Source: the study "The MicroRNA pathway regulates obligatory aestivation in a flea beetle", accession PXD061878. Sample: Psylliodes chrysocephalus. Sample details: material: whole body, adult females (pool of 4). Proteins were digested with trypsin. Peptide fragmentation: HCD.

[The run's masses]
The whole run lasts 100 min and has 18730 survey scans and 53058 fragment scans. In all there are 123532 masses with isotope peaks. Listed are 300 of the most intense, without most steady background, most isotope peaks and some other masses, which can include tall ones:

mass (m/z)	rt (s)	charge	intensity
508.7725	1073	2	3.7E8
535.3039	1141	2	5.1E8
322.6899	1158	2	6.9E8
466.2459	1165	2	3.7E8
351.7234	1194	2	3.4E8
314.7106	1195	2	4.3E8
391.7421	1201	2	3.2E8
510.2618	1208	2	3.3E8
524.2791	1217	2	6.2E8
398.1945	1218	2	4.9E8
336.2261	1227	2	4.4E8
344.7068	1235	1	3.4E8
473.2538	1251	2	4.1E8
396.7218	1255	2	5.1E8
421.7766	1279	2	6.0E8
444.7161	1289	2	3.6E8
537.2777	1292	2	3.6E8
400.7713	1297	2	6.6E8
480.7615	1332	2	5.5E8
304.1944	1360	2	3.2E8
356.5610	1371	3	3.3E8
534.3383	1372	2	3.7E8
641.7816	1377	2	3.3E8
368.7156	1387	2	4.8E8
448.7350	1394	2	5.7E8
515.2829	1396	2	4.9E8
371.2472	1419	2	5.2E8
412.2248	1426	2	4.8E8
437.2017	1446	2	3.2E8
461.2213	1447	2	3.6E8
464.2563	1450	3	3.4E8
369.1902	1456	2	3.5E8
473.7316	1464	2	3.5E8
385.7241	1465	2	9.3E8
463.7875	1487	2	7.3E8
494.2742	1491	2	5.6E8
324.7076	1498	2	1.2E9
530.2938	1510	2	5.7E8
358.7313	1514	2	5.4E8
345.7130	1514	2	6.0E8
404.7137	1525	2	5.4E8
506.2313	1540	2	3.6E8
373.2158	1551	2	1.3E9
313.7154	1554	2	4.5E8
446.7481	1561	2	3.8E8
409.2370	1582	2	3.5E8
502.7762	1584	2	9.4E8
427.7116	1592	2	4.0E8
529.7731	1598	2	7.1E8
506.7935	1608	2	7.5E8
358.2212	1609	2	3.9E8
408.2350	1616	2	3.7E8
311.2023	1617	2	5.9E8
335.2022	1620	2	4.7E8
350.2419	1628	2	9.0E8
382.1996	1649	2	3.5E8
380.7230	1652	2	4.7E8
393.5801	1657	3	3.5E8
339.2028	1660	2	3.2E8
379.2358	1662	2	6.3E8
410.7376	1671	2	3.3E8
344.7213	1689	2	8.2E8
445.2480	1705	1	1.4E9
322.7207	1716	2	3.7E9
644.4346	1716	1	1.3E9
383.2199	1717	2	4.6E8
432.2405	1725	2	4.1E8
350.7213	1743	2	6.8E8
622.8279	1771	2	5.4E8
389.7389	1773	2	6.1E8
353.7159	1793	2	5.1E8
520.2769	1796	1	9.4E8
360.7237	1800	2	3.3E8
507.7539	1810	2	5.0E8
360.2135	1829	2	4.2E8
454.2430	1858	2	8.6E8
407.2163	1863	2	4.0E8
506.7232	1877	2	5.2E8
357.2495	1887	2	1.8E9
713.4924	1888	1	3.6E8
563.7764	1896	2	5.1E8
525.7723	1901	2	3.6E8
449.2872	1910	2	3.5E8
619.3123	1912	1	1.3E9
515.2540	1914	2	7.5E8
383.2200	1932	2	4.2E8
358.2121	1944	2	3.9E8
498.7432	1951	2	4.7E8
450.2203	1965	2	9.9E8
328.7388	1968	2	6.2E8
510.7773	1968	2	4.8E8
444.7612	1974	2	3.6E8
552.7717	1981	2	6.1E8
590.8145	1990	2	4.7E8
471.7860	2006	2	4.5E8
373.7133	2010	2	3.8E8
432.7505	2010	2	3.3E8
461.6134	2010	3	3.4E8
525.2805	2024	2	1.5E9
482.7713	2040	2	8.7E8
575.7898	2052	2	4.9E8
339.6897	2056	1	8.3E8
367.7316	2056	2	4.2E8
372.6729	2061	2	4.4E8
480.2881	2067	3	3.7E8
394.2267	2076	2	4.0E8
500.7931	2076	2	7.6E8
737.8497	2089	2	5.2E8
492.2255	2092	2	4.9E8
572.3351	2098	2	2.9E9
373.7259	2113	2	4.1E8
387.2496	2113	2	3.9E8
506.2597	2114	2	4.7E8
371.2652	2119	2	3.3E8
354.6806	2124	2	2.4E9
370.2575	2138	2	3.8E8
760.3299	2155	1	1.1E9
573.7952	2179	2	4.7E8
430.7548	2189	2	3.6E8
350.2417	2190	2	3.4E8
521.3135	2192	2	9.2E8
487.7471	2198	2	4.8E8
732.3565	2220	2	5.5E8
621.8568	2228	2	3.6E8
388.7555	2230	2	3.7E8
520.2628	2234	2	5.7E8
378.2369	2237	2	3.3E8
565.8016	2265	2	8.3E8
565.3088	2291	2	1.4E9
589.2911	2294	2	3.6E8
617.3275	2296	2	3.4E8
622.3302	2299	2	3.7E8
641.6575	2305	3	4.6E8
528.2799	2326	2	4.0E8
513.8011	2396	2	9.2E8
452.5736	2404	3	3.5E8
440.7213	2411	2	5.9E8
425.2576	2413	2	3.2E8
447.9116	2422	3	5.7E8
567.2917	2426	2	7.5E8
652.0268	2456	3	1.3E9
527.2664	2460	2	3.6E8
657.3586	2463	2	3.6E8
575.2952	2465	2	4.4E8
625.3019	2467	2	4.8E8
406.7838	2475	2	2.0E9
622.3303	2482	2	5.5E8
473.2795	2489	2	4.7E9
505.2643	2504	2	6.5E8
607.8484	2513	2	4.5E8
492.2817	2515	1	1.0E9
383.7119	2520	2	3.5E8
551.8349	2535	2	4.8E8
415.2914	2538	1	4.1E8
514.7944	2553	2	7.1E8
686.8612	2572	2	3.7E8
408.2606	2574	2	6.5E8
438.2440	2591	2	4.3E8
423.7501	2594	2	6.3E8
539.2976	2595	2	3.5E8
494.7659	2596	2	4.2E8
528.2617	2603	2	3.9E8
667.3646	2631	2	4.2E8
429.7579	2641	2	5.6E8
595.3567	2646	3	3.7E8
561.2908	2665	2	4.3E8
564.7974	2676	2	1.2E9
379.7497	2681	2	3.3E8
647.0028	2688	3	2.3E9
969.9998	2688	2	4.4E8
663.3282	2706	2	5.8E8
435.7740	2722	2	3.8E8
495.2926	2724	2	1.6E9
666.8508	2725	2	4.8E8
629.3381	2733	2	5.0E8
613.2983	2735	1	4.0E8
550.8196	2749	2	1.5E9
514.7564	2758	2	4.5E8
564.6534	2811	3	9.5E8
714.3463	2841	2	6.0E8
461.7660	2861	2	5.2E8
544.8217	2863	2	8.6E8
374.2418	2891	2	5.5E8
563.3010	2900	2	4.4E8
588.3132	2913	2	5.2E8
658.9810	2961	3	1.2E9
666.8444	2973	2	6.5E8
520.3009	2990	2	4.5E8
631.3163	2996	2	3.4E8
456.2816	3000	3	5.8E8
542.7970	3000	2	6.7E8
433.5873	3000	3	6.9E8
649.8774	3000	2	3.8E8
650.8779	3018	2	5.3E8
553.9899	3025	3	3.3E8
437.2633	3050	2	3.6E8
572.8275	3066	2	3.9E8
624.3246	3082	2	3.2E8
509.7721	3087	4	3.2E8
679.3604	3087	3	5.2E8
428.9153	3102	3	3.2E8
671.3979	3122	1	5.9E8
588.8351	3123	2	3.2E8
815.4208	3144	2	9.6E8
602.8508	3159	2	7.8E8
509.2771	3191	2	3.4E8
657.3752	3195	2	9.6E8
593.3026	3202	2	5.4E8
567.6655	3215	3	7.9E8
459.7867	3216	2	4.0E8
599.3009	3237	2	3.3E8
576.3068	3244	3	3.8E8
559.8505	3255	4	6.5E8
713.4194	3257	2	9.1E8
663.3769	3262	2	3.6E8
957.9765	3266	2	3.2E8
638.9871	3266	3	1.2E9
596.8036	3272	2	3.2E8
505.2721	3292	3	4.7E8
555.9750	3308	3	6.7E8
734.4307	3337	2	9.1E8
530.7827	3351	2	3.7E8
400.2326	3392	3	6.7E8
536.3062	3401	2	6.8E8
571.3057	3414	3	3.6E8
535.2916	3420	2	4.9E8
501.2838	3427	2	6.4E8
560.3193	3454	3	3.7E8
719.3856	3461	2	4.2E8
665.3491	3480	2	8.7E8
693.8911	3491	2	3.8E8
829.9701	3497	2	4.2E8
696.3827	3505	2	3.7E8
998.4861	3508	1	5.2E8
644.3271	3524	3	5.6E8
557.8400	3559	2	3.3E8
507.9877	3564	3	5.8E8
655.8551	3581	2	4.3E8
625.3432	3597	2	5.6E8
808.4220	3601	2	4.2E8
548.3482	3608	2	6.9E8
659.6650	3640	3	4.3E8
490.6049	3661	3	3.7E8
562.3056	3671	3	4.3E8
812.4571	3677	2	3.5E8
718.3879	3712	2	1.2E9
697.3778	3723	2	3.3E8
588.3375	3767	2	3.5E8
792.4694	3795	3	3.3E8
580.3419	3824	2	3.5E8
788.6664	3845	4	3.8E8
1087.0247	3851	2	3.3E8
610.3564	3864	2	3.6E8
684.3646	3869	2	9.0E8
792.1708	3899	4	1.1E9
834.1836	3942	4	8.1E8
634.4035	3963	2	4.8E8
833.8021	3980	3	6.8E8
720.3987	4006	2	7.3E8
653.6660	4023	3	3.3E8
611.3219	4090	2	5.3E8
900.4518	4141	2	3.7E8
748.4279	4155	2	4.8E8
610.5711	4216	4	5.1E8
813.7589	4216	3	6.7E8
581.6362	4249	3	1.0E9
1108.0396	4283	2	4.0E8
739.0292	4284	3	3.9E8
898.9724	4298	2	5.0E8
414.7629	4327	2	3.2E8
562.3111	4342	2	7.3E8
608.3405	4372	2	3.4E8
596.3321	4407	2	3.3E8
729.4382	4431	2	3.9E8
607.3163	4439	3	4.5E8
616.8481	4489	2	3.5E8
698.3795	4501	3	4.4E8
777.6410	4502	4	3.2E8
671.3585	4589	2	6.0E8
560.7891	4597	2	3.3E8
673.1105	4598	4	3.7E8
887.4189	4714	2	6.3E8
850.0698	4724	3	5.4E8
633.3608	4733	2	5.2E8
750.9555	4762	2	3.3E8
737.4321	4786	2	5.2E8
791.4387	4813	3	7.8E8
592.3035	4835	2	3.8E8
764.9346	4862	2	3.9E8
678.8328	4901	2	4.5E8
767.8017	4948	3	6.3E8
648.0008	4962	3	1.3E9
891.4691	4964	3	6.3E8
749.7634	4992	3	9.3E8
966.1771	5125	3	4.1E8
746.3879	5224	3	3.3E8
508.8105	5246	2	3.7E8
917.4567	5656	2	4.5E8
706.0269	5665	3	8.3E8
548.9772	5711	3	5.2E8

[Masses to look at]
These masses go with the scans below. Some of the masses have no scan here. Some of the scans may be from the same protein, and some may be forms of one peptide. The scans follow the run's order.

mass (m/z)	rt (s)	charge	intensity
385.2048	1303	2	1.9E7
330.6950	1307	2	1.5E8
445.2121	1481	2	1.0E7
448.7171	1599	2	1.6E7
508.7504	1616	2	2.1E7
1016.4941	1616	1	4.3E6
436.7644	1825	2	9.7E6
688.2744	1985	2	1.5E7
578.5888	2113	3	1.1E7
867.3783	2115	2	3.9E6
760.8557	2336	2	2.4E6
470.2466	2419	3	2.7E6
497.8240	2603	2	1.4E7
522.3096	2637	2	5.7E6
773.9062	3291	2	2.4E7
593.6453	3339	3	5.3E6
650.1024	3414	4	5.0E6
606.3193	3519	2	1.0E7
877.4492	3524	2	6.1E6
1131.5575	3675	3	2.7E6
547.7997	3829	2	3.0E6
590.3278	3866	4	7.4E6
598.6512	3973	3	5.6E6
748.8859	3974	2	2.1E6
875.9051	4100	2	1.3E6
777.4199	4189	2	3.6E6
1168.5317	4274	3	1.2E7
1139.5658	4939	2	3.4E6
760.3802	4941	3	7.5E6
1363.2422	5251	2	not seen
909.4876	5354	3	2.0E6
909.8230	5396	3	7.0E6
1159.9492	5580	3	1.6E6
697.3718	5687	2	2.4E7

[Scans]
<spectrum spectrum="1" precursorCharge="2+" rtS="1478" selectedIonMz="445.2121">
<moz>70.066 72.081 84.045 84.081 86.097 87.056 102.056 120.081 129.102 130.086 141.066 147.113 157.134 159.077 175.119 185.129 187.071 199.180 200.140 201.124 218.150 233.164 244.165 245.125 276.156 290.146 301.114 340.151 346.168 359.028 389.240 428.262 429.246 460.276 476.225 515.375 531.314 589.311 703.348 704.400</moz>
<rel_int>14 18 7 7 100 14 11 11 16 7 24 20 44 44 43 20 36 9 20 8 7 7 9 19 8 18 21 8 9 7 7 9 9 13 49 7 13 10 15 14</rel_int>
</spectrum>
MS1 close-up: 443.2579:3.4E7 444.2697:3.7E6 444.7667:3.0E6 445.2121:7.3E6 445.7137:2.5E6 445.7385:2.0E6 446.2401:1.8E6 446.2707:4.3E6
Matches:
1) GENIWDR (99%)
Ions assigned:
* 86.10 = imm. L/I
* 476.23 = y3
* 159.08 = a2
* 175.12 = y1
* 187.07 = b2
* 301.11 = b3
* 290.15 = y2
* 703.35 = y5
* 87.06 = imm. N
* 102.06 = imm. E
* 589.31 = y4
* 84.05 = imm. E-H2O

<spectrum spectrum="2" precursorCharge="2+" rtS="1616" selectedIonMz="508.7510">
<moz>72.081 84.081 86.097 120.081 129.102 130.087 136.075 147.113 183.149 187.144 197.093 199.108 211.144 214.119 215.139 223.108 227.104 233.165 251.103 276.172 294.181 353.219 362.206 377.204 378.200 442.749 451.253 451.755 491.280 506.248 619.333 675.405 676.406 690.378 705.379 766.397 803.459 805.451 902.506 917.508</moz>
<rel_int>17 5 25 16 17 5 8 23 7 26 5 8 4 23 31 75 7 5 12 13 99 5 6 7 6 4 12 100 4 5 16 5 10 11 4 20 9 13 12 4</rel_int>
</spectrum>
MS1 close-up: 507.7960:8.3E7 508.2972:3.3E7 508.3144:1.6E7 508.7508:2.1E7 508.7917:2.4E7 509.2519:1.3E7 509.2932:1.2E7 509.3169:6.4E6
Matches:
1) SYFIETEK (90%)
Ions assigned:
* 223.11 = a2
* 86.10 = imm. L/I
* 147.11 = y1
* 766.40 = y6
* 129.10 = y1-H2O
* 120.08 = imm. F
* 619.33 = y5
* 251.10 = b2
* 136.08 = imm. Y
* 377.20 = y3
* 130.09 = y1-NH3
* 506.25 = y4
* 84.08 = imm. K-NH3

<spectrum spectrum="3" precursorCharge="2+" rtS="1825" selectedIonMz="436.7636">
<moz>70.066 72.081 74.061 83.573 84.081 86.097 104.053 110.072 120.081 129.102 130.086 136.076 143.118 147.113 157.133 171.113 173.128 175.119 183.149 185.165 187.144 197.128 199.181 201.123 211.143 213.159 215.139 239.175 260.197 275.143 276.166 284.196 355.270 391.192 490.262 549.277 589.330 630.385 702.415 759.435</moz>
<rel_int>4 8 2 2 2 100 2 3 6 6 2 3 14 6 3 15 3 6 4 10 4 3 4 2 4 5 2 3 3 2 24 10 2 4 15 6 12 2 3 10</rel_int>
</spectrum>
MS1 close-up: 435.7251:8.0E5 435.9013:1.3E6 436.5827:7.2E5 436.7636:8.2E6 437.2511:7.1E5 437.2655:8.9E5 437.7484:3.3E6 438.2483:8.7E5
Matches:
1) IGLVVDTR (99%)
Ions assigned:
* 86.10 = imm. L/I
* 276.17 = y2
* 171.11 = b2
* 490.26 = y4
* 143.12 = a2
* 589.33 = y5
* 759.44 = y7
* 284.20 = b3
* 185.17 = LV-CO internal
* 72.08 = imm. V
* 175.12 = y1
* 213.16 = LV internal
* 391.19 = y3
* 702.42 = y6
* 74.06 = imm. T

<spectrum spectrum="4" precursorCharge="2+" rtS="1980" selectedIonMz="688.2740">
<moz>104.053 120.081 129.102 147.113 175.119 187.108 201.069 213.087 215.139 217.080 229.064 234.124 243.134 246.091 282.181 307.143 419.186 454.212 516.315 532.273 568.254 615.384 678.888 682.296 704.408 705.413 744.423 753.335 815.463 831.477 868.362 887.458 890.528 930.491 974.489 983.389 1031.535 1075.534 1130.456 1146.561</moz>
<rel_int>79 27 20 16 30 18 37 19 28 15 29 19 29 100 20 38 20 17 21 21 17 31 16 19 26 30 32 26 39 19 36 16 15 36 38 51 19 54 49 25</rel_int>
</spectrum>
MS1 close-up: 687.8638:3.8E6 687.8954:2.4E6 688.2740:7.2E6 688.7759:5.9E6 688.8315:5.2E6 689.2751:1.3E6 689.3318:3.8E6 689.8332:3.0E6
Matches:
1) MNFDDANNFC(+57.02)K (99%)
Ions assigned:
* 246.09 = b2
* 104.05 = imm. M
* 983.39 = y8
* 1130.46 = y9
* 307.14 = y2
* 868.36 = y7
* 229.06 = b2-NH3
* 120.08 = imm. F
* 753.34 = y6
* 129.10 = y1-H2O
* 682.30 = y5
* 454.21 = y3
* 568.25 = y4
* 147.11 = y1
Likely also present: ETDTDAEVELVR (2+, m/z 688.83): y1 175.12, y4 516.32, y5 615.38, y6 744.42, y7 815.46, y8 930.49, y9 1031.54, y10 1146.56

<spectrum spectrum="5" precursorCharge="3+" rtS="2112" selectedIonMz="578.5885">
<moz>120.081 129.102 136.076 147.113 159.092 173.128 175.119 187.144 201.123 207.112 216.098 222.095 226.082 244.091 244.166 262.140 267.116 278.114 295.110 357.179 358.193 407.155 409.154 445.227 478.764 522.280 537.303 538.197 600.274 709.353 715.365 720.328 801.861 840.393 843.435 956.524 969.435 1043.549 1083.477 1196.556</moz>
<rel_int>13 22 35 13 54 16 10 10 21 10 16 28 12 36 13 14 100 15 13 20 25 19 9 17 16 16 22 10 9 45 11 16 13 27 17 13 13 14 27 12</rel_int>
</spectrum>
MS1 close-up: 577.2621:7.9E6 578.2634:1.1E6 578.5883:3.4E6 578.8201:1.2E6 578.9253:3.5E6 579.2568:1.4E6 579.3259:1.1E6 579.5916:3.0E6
Matches:
1) MYNELNEMGDFKDK (99%)
Ions assigned:
* 267.12 = a2
* 709.35 = y6
* 244.09 = NE internal
* 136.08 = imm. Y
* 840.39 = y7
* 1083.48 = y9
* 129.10 = y1-H2O
* 537.30 = y4
* 357.18 = NEL internal
* 407.16 = YNE internal
* 720.33 = y12²⁺
* 216.10 = NE-CO internal
* 278.11 = YN internal
* 262.14 = y2
* 295.11 = b2
* 969.44 = y8
* 120.08 = imm. F
* 147.11 = y1
* 801.86 = y13²⁺
* 1196.56 = y10
* 226.08 = NE-H2O internal
* 538.20 = b4
* 409.15 = b3

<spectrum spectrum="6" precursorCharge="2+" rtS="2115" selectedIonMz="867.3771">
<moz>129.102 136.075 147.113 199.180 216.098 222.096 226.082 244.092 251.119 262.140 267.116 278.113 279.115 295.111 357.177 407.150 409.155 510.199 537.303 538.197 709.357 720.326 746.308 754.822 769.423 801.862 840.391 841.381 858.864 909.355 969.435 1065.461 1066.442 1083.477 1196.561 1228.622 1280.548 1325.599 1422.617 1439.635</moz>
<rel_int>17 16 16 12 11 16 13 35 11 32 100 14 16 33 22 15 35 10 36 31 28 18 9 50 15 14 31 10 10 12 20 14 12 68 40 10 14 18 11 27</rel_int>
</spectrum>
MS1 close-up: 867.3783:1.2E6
The same neutral mass as scan 5, at another charge and at about the same time. The peaks in common include that scan's y4, y6, y7, y8, y9, y10, y12²⁺ and y13²⁺.
Matches:
1) MYNELNEMGDFKDK (99%)
Ions assigned:
* 267.12 = a2
* 1083.48 = y9
* 1196.56 = y10
* 537.30 = y4
* 409.16 = b3
* 244.09 = NE internal
* 295.11 = b2
* 262.14 = y2
* 840.39 = y7
* 538.20 = b4
* 709.36 = y6
* 1439.64 = y12
* 357.18 = NEL internal
* 969.44 = y8
* 1325.60 = y11
* 720.33 = y12²⁺
* 129.10 = y1-H2O
* 147.11 = y1
* 136.08 = imm. Y
* 1065.46 = y9-H2O
* 801.86 = y13²⁺
* 278.11 = YN internal
* 226.08 = NE-H2O internal
* 1066.44 = y9-NH3
* 1422.62 = y12-NH3
* 216.10 = NE-CO internal
* 510.20 = a4
* 858.86 = precursor-NH3²⁺

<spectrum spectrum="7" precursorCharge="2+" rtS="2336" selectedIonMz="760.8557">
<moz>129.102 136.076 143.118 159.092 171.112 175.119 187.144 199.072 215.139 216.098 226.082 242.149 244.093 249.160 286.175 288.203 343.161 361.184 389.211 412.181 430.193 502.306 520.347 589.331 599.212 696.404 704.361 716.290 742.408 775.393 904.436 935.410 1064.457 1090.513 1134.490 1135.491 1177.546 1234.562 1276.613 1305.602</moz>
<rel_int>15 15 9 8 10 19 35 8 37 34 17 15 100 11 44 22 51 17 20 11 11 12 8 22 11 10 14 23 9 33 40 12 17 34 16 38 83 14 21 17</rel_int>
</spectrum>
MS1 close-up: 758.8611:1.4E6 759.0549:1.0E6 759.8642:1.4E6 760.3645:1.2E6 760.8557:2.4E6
Matches:
1) NEVSWEADAETIR at M+1 (99%)
Ions assigned:
* 244.09 = b2
* 1177.55 = y10
* 343.16 = b3
* 904.44 = y8
* 215.14 = TI internal
* 187.14 = TI-CO internal
* 1090.51 = y9
* 216.10 = a2
* 775.39 = y7
* 589.33 = y5
* 288.20 = y2
* 1276.61 = y11
* 175.12 = y1
* 226.08 = b2-H2O
* 704.36 = y6
* 412.18 = b4-H2O
* 430.19 = b4
* 159.09 = imm. W

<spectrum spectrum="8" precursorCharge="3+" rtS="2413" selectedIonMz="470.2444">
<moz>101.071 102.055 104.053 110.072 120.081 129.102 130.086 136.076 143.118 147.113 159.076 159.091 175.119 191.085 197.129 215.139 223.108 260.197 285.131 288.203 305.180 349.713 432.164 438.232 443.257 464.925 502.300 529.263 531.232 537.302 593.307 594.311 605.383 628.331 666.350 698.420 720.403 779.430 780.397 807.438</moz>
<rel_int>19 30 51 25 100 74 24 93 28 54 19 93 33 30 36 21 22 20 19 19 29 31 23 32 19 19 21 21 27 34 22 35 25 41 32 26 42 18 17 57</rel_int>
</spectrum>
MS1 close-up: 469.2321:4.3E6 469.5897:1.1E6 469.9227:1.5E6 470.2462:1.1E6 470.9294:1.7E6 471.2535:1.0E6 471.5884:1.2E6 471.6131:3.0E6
Matches: not identified
A peptide near this m/z would explain some peaks: KIDDGVLEVSGFK (3+, m/z 469.59): y1 147.11, y4 438.23, b5 529.26, y5 537.30, b6 628.33, y6 666.35, y7 779.43

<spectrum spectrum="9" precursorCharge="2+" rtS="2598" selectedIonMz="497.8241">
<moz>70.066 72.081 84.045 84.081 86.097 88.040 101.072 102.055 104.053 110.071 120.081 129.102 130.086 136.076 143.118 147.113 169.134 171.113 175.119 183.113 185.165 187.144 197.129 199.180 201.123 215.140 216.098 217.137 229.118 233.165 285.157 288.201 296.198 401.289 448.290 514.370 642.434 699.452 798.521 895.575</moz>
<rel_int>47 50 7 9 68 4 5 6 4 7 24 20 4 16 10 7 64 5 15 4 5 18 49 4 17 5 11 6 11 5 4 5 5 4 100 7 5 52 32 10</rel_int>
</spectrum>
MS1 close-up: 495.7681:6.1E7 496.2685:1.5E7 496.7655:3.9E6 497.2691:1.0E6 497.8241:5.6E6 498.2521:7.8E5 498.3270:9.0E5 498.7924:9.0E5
Matches:
1) VPVGQLLLR (99%)
Ions assigned:
* 448.29 = y8²⁺
* 86.10 = imm. L/I
* 169.13 = a2
* 699.45 = y6
* 72.08 = imm. V
* 197.13 = b2
* 70.07 = imm. P
* 798.52 = y7
* 175.12 = y1
* 895.58 = y8
* 84.05 = imm. Q-NH3
* 514.37 = y4
* 288.20 = y2
* 101.07 = imm. Q
* 296.20 = b3
* 642.43 = y5
* 401.29 = y3
* 285.16 = VGQ internal

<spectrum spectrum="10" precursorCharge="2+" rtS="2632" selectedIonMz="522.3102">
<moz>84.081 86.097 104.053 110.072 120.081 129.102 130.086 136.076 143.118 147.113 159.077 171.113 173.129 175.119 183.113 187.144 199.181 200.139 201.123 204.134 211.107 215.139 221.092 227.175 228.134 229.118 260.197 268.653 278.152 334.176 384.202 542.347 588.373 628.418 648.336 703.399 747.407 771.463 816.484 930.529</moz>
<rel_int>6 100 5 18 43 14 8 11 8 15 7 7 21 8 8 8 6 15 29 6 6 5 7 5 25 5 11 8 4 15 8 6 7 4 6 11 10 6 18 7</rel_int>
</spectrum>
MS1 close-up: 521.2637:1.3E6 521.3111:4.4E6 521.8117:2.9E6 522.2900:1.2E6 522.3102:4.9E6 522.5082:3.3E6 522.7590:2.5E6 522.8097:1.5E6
Matches:
1) INLDSIQLK (99%)
Ions assigned:
* 86.10 = imm. L/I
* 201.12 = SI internal
* 228.13 = b2
* 173.13 = SI-CO internal
* 816.48 = y7
* 147.11 = y1
* 200.14 = a2
* 129.10 = y1-H2O
* 260.20 = y2
* 703.40 = y6
* 183.11 = SI-H2O internal
* 130.09 = y1-NH3
* 588.37 = y5
* 930.53 = y8
* 211.11 = b2-NH3
* 84.08 = imm. K-NH3
* 229.12 = LD internal

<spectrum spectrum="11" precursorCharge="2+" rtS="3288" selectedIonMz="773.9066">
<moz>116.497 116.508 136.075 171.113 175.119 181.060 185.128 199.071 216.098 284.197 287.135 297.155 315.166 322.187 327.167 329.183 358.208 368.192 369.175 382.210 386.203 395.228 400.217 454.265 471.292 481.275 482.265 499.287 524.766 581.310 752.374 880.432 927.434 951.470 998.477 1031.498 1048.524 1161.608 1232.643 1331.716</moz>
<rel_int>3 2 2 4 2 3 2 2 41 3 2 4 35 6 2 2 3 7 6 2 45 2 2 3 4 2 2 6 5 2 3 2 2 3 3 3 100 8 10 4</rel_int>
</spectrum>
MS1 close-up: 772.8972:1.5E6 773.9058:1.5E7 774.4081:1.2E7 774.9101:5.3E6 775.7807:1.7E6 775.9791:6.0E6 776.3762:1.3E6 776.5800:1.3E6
Matches:
1) SQVAIPAQGMIEFR (99%)
Ions assigned:
* 1048.52 = y9
* 386.20 = b4
* 216.10 = b2
* 315.17 = b3
* 1232.64 = y11
* 1161.61 = y10
* 368.19 = b4-H2O
* 499.29 = b5
* 369.18 = b4-NH3
* 322.19 = y2
* 524.77 = y9²⁺
* 1331.72 = y12
* 171.11 = VA internal
* 297.16 = b3-H2O
* 471.29 = a5
* 358.21 = a4
* 284.20 = VAI internal
* 1031.50 = y9-NH3
* 752.37 = y6
* 951.47 = y8
* 175.12 = y1
* 199.07 = b2-NH3
* 880.43 = y7
* 185.13 = AI internal
* 481.28 = b5-H2O
* 482.27 = b5-NH3
* 581.31 = y10²⁺

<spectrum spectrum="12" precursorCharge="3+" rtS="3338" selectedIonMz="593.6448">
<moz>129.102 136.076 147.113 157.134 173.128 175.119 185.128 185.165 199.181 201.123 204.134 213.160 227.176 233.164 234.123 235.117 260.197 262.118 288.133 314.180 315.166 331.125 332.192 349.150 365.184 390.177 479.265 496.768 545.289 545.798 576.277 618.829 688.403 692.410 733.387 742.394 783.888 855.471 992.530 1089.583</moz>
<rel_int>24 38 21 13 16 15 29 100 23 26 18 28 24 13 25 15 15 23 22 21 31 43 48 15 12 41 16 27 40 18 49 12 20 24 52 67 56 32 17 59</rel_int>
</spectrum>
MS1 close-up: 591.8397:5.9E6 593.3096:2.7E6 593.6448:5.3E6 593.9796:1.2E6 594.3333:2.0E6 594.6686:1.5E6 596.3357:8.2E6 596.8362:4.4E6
Matches:
1) IVTNDFPHYFAVISR (99%)
Ions assigned:
* 185.17 = a2
* 1089.58 = y9
* 783.89 = y13²⁺
* 331.13 = TND internal
* 545.29 = y9²⁺
* 136.08 = imm. Y
* 855.47 = y7
* 315.17 = VTN internal
* 213.16 = b2
* 496.77 = y8²⁺
* 692.41 = y6
* 992.53 = y8
* 175.12 = y1
* 618.83 = y10²⁺

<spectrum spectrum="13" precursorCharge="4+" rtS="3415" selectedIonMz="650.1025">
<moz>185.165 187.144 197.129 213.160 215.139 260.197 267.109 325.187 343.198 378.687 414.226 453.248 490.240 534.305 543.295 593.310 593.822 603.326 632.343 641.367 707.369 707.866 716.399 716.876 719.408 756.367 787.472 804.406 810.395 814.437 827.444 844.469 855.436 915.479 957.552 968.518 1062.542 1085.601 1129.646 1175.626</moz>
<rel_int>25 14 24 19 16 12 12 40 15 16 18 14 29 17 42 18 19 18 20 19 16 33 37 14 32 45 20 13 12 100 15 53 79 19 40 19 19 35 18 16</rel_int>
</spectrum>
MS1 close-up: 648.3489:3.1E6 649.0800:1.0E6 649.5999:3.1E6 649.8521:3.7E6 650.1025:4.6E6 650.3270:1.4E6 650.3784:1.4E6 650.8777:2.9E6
Matches:
1) ILPTGYANQINEAGVNYYKNLIK at M+1 (45%)
Ions assigned:
* 716.40 = b7
* 593.31 = y21⁴⁺
* 187.14 = y3²⁺
* 260.20 = y2

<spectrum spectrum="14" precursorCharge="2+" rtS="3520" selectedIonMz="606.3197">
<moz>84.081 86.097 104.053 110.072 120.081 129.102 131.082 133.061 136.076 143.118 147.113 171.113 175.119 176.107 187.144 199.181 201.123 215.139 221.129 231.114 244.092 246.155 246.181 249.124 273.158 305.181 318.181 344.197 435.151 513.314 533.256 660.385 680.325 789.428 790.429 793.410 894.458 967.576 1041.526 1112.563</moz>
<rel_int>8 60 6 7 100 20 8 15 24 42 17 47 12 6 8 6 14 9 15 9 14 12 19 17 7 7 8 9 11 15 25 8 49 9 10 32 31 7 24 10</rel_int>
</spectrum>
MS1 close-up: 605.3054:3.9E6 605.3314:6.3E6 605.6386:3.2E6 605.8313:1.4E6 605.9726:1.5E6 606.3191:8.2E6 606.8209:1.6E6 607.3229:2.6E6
Matches:
1) VAFTLFGDDVK (99%)
Ions assigned:
* 120.08 = imm. F
* 86.10 = imm. L/I
* 680.33 = y6
* 171.11 = b2
* 143.12 = a2
* 793.41 = y7
* 894.46 = y8
* 533.26 = y5
* 1041.53 = y9
* 129.10 = y1-H2O
* 246.18 = y2
* 147.11 = y1
* 249.12 = FT internal
* 221.13 = FT-CO internal
* 435.15 = FGDD internal
* 1112.56 = y10
* 231.11 = FT-H2O internal
* 215.14 = TL internal
* 318.18 = b3
* 84.08 = imm. K-NH3
* 187.14 = TL-CO internal

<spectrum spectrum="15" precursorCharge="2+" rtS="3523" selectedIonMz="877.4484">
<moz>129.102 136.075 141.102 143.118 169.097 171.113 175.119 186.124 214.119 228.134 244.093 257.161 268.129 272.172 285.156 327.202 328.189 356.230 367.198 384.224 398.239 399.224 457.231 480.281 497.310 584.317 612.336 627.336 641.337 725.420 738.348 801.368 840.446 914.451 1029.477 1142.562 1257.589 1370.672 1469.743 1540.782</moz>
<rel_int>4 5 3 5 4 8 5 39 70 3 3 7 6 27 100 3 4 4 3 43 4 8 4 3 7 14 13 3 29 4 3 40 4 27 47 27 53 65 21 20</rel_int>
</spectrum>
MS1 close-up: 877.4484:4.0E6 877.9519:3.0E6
Matches:
1) NVAVLDIDIC(+57.02)GPSQPR (99%)
Ions assigned:
* 285.16 = b3
* 214.12 = b2
* 1370.67 = y12
* 1257.59 = y11
* 1029.48 = y9
* 384.22 = b4
* 801.37 = y7
* 186.12 = a2
* 641.34 = y6
* 272.17 = y2
* 1142.56 = y10
* 914.45 = y8
* 1469.74 = y13
* 1540.78 = y14
* 584.32 = y5
* 612.34 = b6
* 399.22 = AVLD internal
* 171.11 = VA internal
* 257.16 = a3
* 497.31 = b5
* 268.13 = b3-NH3
* 175.12 = y1
* 143.12 = VA-CO internal
* 328.19 = VLD internal
* 725.42 = b7
* 356.23 = a4
* 457.23 = LDID internal
* 840.45 = b8
* 480.28 = b5-NH3
* 367.20 = b4-NH3

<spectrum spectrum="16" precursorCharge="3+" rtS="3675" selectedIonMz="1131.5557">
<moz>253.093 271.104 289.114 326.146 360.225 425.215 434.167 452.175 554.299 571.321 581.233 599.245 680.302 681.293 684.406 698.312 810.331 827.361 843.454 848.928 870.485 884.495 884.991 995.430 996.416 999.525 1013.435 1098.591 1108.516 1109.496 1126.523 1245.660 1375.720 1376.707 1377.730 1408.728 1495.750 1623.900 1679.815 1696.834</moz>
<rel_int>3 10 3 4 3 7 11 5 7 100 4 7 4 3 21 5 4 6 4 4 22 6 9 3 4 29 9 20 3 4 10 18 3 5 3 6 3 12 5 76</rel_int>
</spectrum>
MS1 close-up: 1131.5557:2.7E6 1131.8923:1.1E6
Matches: no peptide assigned

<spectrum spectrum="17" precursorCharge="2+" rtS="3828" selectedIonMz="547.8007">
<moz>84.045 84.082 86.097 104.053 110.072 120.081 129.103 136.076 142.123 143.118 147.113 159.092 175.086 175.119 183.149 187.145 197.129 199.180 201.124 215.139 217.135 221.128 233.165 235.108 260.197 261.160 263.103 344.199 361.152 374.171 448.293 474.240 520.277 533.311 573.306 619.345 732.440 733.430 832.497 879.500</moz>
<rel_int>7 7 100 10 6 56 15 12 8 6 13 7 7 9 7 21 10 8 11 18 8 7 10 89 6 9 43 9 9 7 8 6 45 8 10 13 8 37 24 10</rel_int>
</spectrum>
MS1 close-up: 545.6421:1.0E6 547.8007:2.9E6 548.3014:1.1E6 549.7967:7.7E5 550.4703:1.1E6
Matches:
1) DFVSIC(+57.02)LIK (85%)
Ions assigned:
* 86.10 = imm. L/I
* 235.11 = a2
* 120.08 = imm. F
* 263.10 = b2
* 733.43 = y6
* 832.50 = y7
* 129.10 = y1-H2O
* 147.11 = y1
* 201.12 = SI internal
* 361.15 = SIC(+57.02) internal
* 533.31 = y4
* 84.08 = imm. K-NH3
* 474.24 = SIC(+57.02)L internal
* 260.20 = y2

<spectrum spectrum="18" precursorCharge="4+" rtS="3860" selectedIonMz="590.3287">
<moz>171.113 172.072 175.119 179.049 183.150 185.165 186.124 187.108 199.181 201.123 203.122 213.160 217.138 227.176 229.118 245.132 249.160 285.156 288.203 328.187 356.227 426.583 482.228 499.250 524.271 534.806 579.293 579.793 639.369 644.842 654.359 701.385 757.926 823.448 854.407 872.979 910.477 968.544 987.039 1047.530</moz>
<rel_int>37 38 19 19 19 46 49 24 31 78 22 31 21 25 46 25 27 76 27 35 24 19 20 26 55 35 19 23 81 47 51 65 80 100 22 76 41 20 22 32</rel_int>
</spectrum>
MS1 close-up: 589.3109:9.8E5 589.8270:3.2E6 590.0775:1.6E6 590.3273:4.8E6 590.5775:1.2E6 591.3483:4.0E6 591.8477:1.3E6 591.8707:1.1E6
Matches:
1) LGNVDIVMLLLQHGAQPHATTK at M+2 (99%)
Ions assigned:
* 823.45 = y15²⁺
* 757.93 = y14²⁺
* 201.12 = DI-CO internal
* 872.98 = y16²⁺
* 285.16 = b3
* 701.39 = y13²⁺
* 524.27 = y10²⁺
* 654.36 = y6
* 644.84 = y12²⁺
* 229.12 = DI internal
* 185.17 = IV-CO internal
* 910.48 = y9
* 172.07 = GN internal
* 171.11 = b2
* 328.19 = VDI internal
* 1047.53 = y10
* 199.18 = LL-CO internal
* 213.16 = IV internal
* 499.25 = b5
* 245.13 = ML internal
* 227.18 = LL internal
* 579.79 = y11-NH3²⁺
* 987.04 = y18²⁺
* 217.14 = ML-CO internal
* 482.23 = b5-NH3
* 579.29 = y11-H2O²⁺

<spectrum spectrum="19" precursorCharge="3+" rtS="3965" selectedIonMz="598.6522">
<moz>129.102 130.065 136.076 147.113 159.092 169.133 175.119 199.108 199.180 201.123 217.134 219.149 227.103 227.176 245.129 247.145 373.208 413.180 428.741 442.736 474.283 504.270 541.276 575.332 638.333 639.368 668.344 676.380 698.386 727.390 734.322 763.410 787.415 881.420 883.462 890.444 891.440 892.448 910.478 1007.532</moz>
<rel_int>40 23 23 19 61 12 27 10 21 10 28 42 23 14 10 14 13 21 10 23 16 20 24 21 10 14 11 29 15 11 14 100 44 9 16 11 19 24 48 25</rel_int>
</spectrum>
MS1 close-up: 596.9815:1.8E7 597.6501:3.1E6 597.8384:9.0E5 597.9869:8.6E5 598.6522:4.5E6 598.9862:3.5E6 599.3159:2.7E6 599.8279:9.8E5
Matches:
1) FVKPEWPFSTTWLR (99%)
Ions assigned:
* 763.41 = y6
* 159.09 = imm. W
* 910.48 = y7
* 787.42 = b6
* 219.15 = a2
* 676.38 = y5
* 217.13 = PF-CO internal
* 175.12 = y1
* 1007.53 = y8
* 541.28 = KPEW internal
* 442.74 = b7²⁺
* 227.10 = PE internal
* 575.33 = y4
* 413.18 = PEW internal
* 504.27 = y8²⁺
* 474.28 = y3
* 247.15 = b2
* 245.13 = PF internal
* 199.11 = PE-CO internal

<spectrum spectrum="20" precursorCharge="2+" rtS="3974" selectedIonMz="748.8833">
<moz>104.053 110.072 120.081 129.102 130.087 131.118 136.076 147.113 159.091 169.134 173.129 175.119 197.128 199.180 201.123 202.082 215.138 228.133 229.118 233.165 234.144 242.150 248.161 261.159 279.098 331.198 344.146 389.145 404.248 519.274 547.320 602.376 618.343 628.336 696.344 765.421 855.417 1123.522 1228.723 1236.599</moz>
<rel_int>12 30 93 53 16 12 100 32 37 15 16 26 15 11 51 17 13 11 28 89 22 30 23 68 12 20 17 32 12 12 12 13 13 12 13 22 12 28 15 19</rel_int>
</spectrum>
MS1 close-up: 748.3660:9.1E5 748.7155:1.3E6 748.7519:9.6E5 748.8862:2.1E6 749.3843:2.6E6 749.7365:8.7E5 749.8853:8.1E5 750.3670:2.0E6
Matches:
1) LFIDNEFVDAVSK (99%)
Ions assigned:
* 120.08 = imm. F
* 233.17 = a2
* 261.16 = b2
* 129.10 = y1-H2O
* 147.11 = y1
* 1123.52 = y10
* 234.14 = y2
* 1236.60 = y11
* 130.09 = y1-NH3
* 618.34 = y6
* 519.27 = y5
* 404.25 = y4

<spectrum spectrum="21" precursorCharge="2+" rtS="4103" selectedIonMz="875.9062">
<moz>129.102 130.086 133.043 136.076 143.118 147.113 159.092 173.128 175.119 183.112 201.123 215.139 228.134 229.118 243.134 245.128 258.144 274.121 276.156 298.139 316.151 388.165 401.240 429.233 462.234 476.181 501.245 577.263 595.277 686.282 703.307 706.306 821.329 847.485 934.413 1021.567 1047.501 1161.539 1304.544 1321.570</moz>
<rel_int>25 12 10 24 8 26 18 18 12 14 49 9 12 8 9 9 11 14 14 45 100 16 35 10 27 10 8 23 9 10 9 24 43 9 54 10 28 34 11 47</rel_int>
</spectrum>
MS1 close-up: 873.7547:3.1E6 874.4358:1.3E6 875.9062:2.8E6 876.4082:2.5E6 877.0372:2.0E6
Matches:
1) LSDIC(+57.02)NLLDEDWEK at M+1 (99%)
Ions assigned:
* 316.15 = b3
* 934.41 = y7
* 201.12 = b2
* 1321.57 = y10
* 298.14 = b3-H2O
* 821.33 = y6
* 401.24 = a4
* 1161.54 = y9
* 1047.50 = y8
* 462.23 = y3
* 147.11 = y1
* 129.10 = y1-H2O
* 706.31 = y5
* 577.26 = y4
* 173.13 = a2
* 159.09 = imm. W
* 388.17 = IC(+57.02)N internal
* 183.11 = b2-H2O
* 276.16 = y2
* 274.12 = IC(+57.02) internal
* 130.09 = y1-NH3
* 228.13 = NL internal
* 1304.54 = y10-NH3
* 258.14 = y2-H2O
* 476.18 = SDIC(+57.02) internal
* 686.28 = b6-NH3
* 429.23 = b4
* 133.04 = imm. C(cam)
* 703.31 = b6
* 229.12 = DI internal

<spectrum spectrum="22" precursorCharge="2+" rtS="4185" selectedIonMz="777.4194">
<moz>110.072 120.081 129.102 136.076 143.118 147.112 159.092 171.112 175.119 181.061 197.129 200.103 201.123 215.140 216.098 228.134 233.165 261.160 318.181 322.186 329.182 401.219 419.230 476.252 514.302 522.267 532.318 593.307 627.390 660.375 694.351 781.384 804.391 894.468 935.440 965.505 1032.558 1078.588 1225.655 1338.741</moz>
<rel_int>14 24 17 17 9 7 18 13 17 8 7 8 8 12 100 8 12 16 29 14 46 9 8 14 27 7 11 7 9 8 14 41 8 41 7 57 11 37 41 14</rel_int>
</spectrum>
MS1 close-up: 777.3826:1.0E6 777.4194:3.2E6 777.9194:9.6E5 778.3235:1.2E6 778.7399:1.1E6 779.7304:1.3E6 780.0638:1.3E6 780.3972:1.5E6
Matches:
1) SQIFLALSTAAEFR (99%)
Ions assigned:
* 216.10 = b2
* 965.51 = y9
* 329.18 = b3
* 781.38 = y7
* 1225.66 = y11
* 894.47 = y8
* 1078.59 = y10
* 120.08 = imm. F
* 175.12 = y1
* 261.16 = IF internal
* 322.19 = y2
* 694.35 = y6
* 476.25 = b4
* 1338.74 = y12
* 233.17 = IF-CO internal
* 201.12 = LS internal
* 660.38 = b6
* 593.31 = y5
* 522.27 = y4

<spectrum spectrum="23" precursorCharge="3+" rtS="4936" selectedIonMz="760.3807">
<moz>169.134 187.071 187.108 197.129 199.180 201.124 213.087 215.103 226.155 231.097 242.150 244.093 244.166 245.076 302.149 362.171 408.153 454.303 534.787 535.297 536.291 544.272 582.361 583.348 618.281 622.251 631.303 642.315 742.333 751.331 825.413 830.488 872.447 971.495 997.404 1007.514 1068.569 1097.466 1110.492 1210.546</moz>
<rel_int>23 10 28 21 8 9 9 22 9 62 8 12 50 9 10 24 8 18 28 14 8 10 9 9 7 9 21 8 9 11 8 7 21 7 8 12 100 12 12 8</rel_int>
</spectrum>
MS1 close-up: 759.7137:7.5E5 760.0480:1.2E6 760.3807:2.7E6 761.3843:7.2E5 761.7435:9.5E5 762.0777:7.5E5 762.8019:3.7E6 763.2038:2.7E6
Matches:
1) DVFMEFGGNIVPVLQSGDQPK at M+2 (99%)
Ions assigned:
* 1068.57 = y10
* 244.17 = y2
* 534.79 = y10²⁺
* 187.11 = a2
* 362.17 = b3
* 169.13 = VP-CO internal
* 215.10 = b2
* 197.13 = VP internal
* 631.30 = y6
* 872.45 = y8
* 1110.49 = b10
* 244.09 = DQ internal
* 544.27 = y5
* 622.25 = b5
* 226.16 = y2-H2O
* 742.33 = y7-NH3
* 997.40 = b9
* 242.15 = LQ internal

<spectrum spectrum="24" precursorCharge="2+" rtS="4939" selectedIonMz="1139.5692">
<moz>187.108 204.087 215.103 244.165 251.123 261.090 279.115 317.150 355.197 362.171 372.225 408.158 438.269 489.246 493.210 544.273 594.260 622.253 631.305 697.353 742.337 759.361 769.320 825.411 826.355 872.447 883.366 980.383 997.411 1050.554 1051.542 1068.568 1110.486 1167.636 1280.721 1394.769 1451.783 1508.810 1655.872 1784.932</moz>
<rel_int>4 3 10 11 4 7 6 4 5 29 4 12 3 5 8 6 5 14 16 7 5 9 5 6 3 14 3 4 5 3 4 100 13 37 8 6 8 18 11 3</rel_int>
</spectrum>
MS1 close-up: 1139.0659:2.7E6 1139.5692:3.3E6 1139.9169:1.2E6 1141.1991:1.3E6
Matches:
1) DVFMEFGGNIVPVLQSGDQPK at M+1 (99%)
Ions assigned:
* 1068.57 = y10
* 1167.64 = y11
* 362.17 = b3
* 1508.81 = y15
* 631.31 = y6
* 872.45 = y8
* 622.25 = b5
* 1110.49 = b10
* 408.16 = FME internal
* 244.17 = y2
* 1655.87 = y16
* 215.10 = b2
* 759.36 = y7
* 493.21 = b4
* 1280.72 = y12
* 1451.78 = y14
* 261.09 = ME internal
* 544.27 = y5
* 279.12 = FM internal
* 1394.77 = y13
* 742.34 = y7-NH3
* 997.41 = b9
* 769.32 = b6
* 355.20 = y3-NH3
* 594.26 = a5
* 372.23 = y3
* 187.11 = a2
* 1051.54 = y10-NH3
* 980.38 = b9-NH3
* 251.12 = FM-CO internal
* 1784.93 = y17
* 883.37 = b8
* 1050.55 = y10-H2O
* 438.27 = PVLQ internal

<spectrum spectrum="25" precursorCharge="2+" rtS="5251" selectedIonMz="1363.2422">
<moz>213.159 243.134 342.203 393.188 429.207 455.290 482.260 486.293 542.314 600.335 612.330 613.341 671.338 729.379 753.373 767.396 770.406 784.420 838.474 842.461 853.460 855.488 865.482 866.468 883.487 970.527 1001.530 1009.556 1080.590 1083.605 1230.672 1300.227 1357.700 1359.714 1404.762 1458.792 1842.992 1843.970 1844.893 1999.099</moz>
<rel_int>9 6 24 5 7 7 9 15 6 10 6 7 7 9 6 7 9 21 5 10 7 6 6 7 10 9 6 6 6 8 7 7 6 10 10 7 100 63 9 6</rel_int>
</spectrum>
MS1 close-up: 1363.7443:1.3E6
Matches:
1) VIEISANGVPSSLVEFLQIENPLEK (99%)
Ions assigned:
* 1842.99 = y16
* 342.20 = b3
* 784.42 = b8
* 486.29 = y4
* 842.46 = y7
* 1359.71 = y11
* 883.49 = b9
* 600.34 = y5
* 729.38 = y6
* 213.16 = b2
* 970.53 = y8
* 1083.61 = y9
* 866.47 = b9-NH3
* 1230.67 = y10
* 455.29 = b4
* 767.40 = b8-NH3
* 1458.79 = y12
* 542.31 = b5
* 865.48 = b9-H2O
* 855.49 = a9
* 243.13 = IE internal

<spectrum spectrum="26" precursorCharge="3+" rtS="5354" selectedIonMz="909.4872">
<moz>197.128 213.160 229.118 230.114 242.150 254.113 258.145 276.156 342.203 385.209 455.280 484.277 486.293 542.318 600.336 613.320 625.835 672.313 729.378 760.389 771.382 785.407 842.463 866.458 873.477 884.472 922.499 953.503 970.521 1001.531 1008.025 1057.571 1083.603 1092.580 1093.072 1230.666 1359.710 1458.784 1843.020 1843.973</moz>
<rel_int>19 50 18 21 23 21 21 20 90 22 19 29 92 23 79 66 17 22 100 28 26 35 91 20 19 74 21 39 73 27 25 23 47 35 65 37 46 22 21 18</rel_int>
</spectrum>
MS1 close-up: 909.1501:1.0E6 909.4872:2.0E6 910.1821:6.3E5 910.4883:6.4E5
Relative to scan 25, the neutral mass is about 0.97 Da heavier. Recurring here: that scan's y5, y6, y7, y8, y9, y10, y11 and y12. Moved by the same mass: scan 25's b8 to 785.41, b9 to 884.47.
Matches:
1) VIEISAN(+0.98)GVPSSLVEFLQIENPLEK (95%)
Ions assigned:
* 729.38 = y6
* 486.29 = y4
* 842.46 = y7
* 342.20 = b3
* 600.34 = y5
* 884.47 = b9
* 970.52 = y8
* 613.32 = PSSLVE internal
* 1093.07 = y20²⁺
* 213.16 = b2
* 1083.60 = y9
* 1359.71 = y11
* 953.50 = y8-NH3
* 1230.67 = y10
* 785.41 = b8
* 484.28 = LQIE internal
* 542.32 = b5
* 242.15 = LQ internal
* 385.21 = PSSL internal
* 1458.78 = y12
* 258.15 = y2-H2O
* 276.16 = y2
* 866.46 = b9-H2O
* 873.48 = y15²⁺
* 197.13 = VP internal
* 229.12 = VE internal

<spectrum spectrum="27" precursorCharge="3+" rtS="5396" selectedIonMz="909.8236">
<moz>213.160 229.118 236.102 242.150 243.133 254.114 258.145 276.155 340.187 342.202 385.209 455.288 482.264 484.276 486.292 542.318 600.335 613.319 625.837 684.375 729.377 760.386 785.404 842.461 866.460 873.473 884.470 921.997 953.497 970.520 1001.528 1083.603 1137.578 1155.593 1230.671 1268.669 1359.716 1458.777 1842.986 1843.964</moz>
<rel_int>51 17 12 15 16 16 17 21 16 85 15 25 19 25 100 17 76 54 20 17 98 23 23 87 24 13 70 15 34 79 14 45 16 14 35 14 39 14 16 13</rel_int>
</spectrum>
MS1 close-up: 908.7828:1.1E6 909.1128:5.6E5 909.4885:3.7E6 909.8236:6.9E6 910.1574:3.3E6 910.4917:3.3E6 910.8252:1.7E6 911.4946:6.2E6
Matches:
1) VIEISAN(+0.98)GVPSSLVEFLQIENPLEK at M+1 (90%)
Ions assigned:
* 486.29 = y4
* 729.38 = y6
* 842.46 = y7
* 342.20 = b3
* 970.52 = y8
* 600.34 = y5
* 884.47 = b9
* 613.32 = PSSLVE internal
* 213.16 = b2
* 1083.60 = y9
* 1359.72 = y11
* 1230.67 = y10
* 953.50 = y8-NH3
* 455.29 = b4
* 484.28 = LQIE internal
* 866.46 = b9-H2O
* 785.40 = b8
* 276.16 = y2
* 258.15 = y2-H2O
* 542.32 = b5
* 229.12 = VE internal
* 1137.58 = b12-H2O
* 340.19 = PLE internal
* 1842.99 = y16
* 243.13 = IE internal
* 242.15 = LQ internal
* 385.21 = PSSL internal
* 922.00 = y16²⁺
* 1268.67 = b13
* 1458.78 = y12
* 1155.59 = b12
* 873.47 = y15²⁺

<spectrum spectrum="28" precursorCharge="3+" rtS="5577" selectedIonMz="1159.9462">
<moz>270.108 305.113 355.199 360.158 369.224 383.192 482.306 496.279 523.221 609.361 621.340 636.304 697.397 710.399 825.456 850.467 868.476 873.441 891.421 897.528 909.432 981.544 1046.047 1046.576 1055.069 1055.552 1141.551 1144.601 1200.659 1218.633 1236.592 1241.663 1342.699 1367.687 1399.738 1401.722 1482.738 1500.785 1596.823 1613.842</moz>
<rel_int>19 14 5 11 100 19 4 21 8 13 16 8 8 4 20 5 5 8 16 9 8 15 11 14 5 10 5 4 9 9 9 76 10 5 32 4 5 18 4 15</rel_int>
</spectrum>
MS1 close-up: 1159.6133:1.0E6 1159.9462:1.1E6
Matches:
1) MVEYLSSVMTLLPGDLILTGTPYGVGASQIPPR at M+2 (99%)
Ions assigned:
* 369.22 = y3
* 1241.66 = y12
* 1399.74 = y14
* 496.28 = PGDLI internal
* 825.46 = y8
* 383.19 = LPGD internal
* 270.11 = PGD internal
* 1500.79 = y15
* 621.34 = y12²⁺
* 891.42 = b8-H2O
* 981.54 = y10
* 1613.84 = y16
* 609.36 = PGDLIL internal
* 360.16 = b3
* 1046.05 = y21-H2O²⁺
* 1342.70 = y13
* 1236.59 = b11-H2O
* 523.22 = b4
* 636.30 = b5
* 697.40 = y6
* 909.43 = b8
* 1367.69 = b12
* 1055.07 = y21²⁺
* 1144.60 = y11
* 482.31 = y4
* 1596.82 = y16-NH3

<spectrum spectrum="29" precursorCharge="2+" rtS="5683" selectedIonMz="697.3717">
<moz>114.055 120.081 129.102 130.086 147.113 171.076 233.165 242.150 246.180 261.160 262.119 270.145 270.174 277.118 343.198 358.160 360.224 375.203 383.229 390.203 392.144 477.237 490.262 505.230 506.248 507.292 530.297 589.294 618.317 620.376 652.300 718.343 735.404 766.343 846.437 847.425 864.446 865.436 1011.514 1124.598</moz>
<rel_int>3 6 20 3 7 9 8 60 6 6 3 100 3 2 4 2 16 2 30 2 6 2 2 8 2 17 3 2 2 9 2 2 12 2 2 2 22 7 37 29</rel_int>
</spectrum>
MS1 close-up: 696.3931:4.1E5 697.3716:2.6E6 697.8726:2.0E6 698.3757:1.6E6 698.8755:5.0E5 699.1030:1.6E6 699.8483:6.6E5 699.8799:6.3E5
Matches:
1) (+42.01)-AGVLFEDIFNVK (99%)
Ions assigned:
* 270.15 = b3
* 242.15 = a3
* 1011.51 = y8
* 383.23 = b4
* 1124.60 = y9
* 864.45 = y7
* 129.10 = y1-H2O
* 507.29 = y4
* 360.22 = y3
* 735.40 = y6
* 171.08 = b2
* 620.38 = y5
* 505.23 = LFED internal
* 233.17 = LF-CO internal
* 147.11 = y1
* 392.14 = FED internal
* 120.08 = imm. F
* 246.18 = y2
* 261.16 = LF internal
* 343.20 = y3-NH3
* 262.12 = FN internal
* 530.30 = b5
* 130.09 = y1-NH3
* 114.06 = b1
* 358.16 = EDI internal
* 277.12 = FE internal
* 490.26 = y4-NH3
* 846.44 = y7-H2O
* 375.20 = IFN internal
* 847.43 = y7-NH3
* 390.20 = LFE internal

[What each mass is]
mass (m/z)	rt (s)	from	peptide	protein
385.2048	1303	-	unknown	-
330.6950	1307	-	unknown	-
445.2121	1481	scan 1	GENIWDR	Uncharacterized protein (A0A9P0D3C7)
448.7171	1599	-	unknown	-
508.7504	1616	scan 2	SYFIETEK	C-type lectin domain-containing protein (A0A9P0D060)
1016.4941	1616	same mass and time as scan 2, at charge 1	SYFIETEK	C-type lectin domain-containing protein (A0A9P0D060)
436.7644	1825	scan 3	IGLVVDTR	beta-glucosidase (A0A9P0GAK0)
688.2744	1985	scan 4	MNFDDANNFC(+57.02)K	C-type lectin domain-containing protein (A0A9P0D060)
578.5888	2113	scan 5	MYNELNEMGDFKDK	C-type lectin domain-containing protein (A0A9P0D060)
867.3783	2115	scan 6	MYNELNEMGDFKDK	C-type lectin domain-containing protein (A0A9P0D060)
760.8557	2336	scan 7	NEVSWEADAETIR at M+1	Uncharacterized protein (A0A9P0D3C7)
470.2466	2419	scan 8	unknown	-
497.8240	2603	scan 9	VPVGQLLLR	Ankyrin (A0A9P0G6T4)
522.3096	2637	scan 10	INLDSIQLK	Ankyrin (A0A9P0G6T4)
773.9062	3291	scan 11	SQVAIPAQGMIEFR	Transcriptional activator protein Pur-alpha (A0A9P0D099)
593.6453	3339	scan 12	IVTNDFPHYFAVISR	Ankyrin (A0A9P0G6T4)
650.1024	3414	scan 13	ILPTGYANQINEAGVNYYKNLIK at M+1 (only a guess)	Uncharacterized protein (A0A9P0D3C7), if the peptide is right
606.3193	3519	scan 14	VAFTLFGDDVK	Uncharacterized protein (A0A9P0D3C7)
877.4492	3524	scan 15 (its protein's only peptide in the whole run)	NVAVLDIDIC(+57.02)GPSQPR	Cytosolic Fe-S cluster assembly factor NUBP1 homolog (A0A9P0G6M3) (rests on one peptide)
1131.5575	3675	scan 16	unknown	-
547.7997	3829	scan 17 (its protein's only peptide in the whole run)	DFVSIC(+57.02)LIK	mitogen-activated protein kinase kinase (A0A9P0D3N7) (rests on one peptide)
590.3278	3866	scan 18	LGNVDIVMLLLQHGAQPHATTK at M+2	Ankyrin (A0A9P0G6T4)
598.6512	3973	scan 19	FVKPEWPFSTTWLR	Uncharacterized protein (A0A9P0D3C7)
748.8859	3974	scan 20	LFIDNEFVDAVSK	Aldehyde dehydrogenase domain-containing protein (A0A9P0G708)
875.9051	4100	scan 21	LSDIC(+57.02)NLLDEDWEK at M+1	Ankyrin (A0A9P0G6T4)
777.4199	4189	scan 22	SQIFLALSTAAEFR	Transcriptional activator protein Pur-alpha (A0A9P0D099)
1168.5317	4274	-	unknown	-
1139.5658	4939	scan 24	DVFMEFGGNIVPVLQSGDQPK at M+1	Ankyrin (A0A9P0G6T4)
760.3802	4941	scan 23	DVFMEFGGNIVPVLQSGDQPK at M+2	Ankyrin (A0A9P0G6T4)
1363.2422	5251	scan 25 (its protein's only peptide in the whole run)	VIEISANGVPSSLVEFLQIENPLEK	Fumarylacetoacetase-like C-terminal domain-containing protein (A0A9P0CI36) (rests on one peptide)
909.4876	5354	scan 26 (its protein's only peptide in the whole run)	VIEISAN(+0.98)GVPSSLVEFLQIENPLEK	Fumarylacetoacetase-like C-terminal domain-containing protein (A0A9P0CI36) (rests on one peptide)
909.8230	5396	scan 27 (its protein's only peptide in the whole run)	VIEISAN(+0.98)GVPSSLVEFLQIENPLEK at M+1	Fumarylacetoacetase-like C-terminal domain-containing protein (A0A9P0CI36) (rests on one peptide)
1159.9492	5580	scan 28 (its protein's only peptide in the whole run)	MVEYLSSVMTLLPGDLILTGTPYGVGASQIPPR at M+2	Fumarylacetoacetase-like C-terminal domain-containing protein (A0A9P0CI36) (rests on one peptide)
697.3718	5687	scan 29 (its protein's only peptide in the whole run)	(+42.01)-AGVLFEDIFNVK	DNA-directed RNA polymerases I, II, and III subunit RPABC3 (A0A9P0CQ02) (rests on one peptide)

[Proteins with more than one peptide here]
- Scans 1, 7, 14 and 19: 4 peptides of Uncharacterized protein (PSYICH_LOCUS12192, A0A9P0D3C7). These scans cover residues 52-58, 172-182 and 345-371 of its 516 residues. Scan 13 may belong here too.
- Scans 2, 4, 5 and 6: 3 peptides of C-type lectin domain-containing protein (PSYICH_LOCUS9496, A0A9P0D060). These scans cover residues 38-56 and 74-87 of its 160 residues.
- Scans 9, 10, 12, 18, 21, 23 and 24: 6 peptides of Ankyrin (PSYICH_LOCUS1177, A0A9P0G6T4). These scans cover residues 483-504, 684-692, 1095-1109, 1334-1354, 1449-1462 and 1749-1757 of its 2198 residues.
- Scans 11 and 22: 2 peptides of Transcriptional activator protein Pur-alpha (PSYICH_LOCUS11901, A0A9P0D099). These scans cover residues 74-87 and 152-165 of its 280 residues.
- Scans 25, 26, 27 and 28: 2 peptides of Fumarylacetoacetase-like C-terminal domain-containing protein (PSYICH_LOCUS242, A0A9P0CI36). These scans cover residues 40-64 and 243-275 of its 298 residues.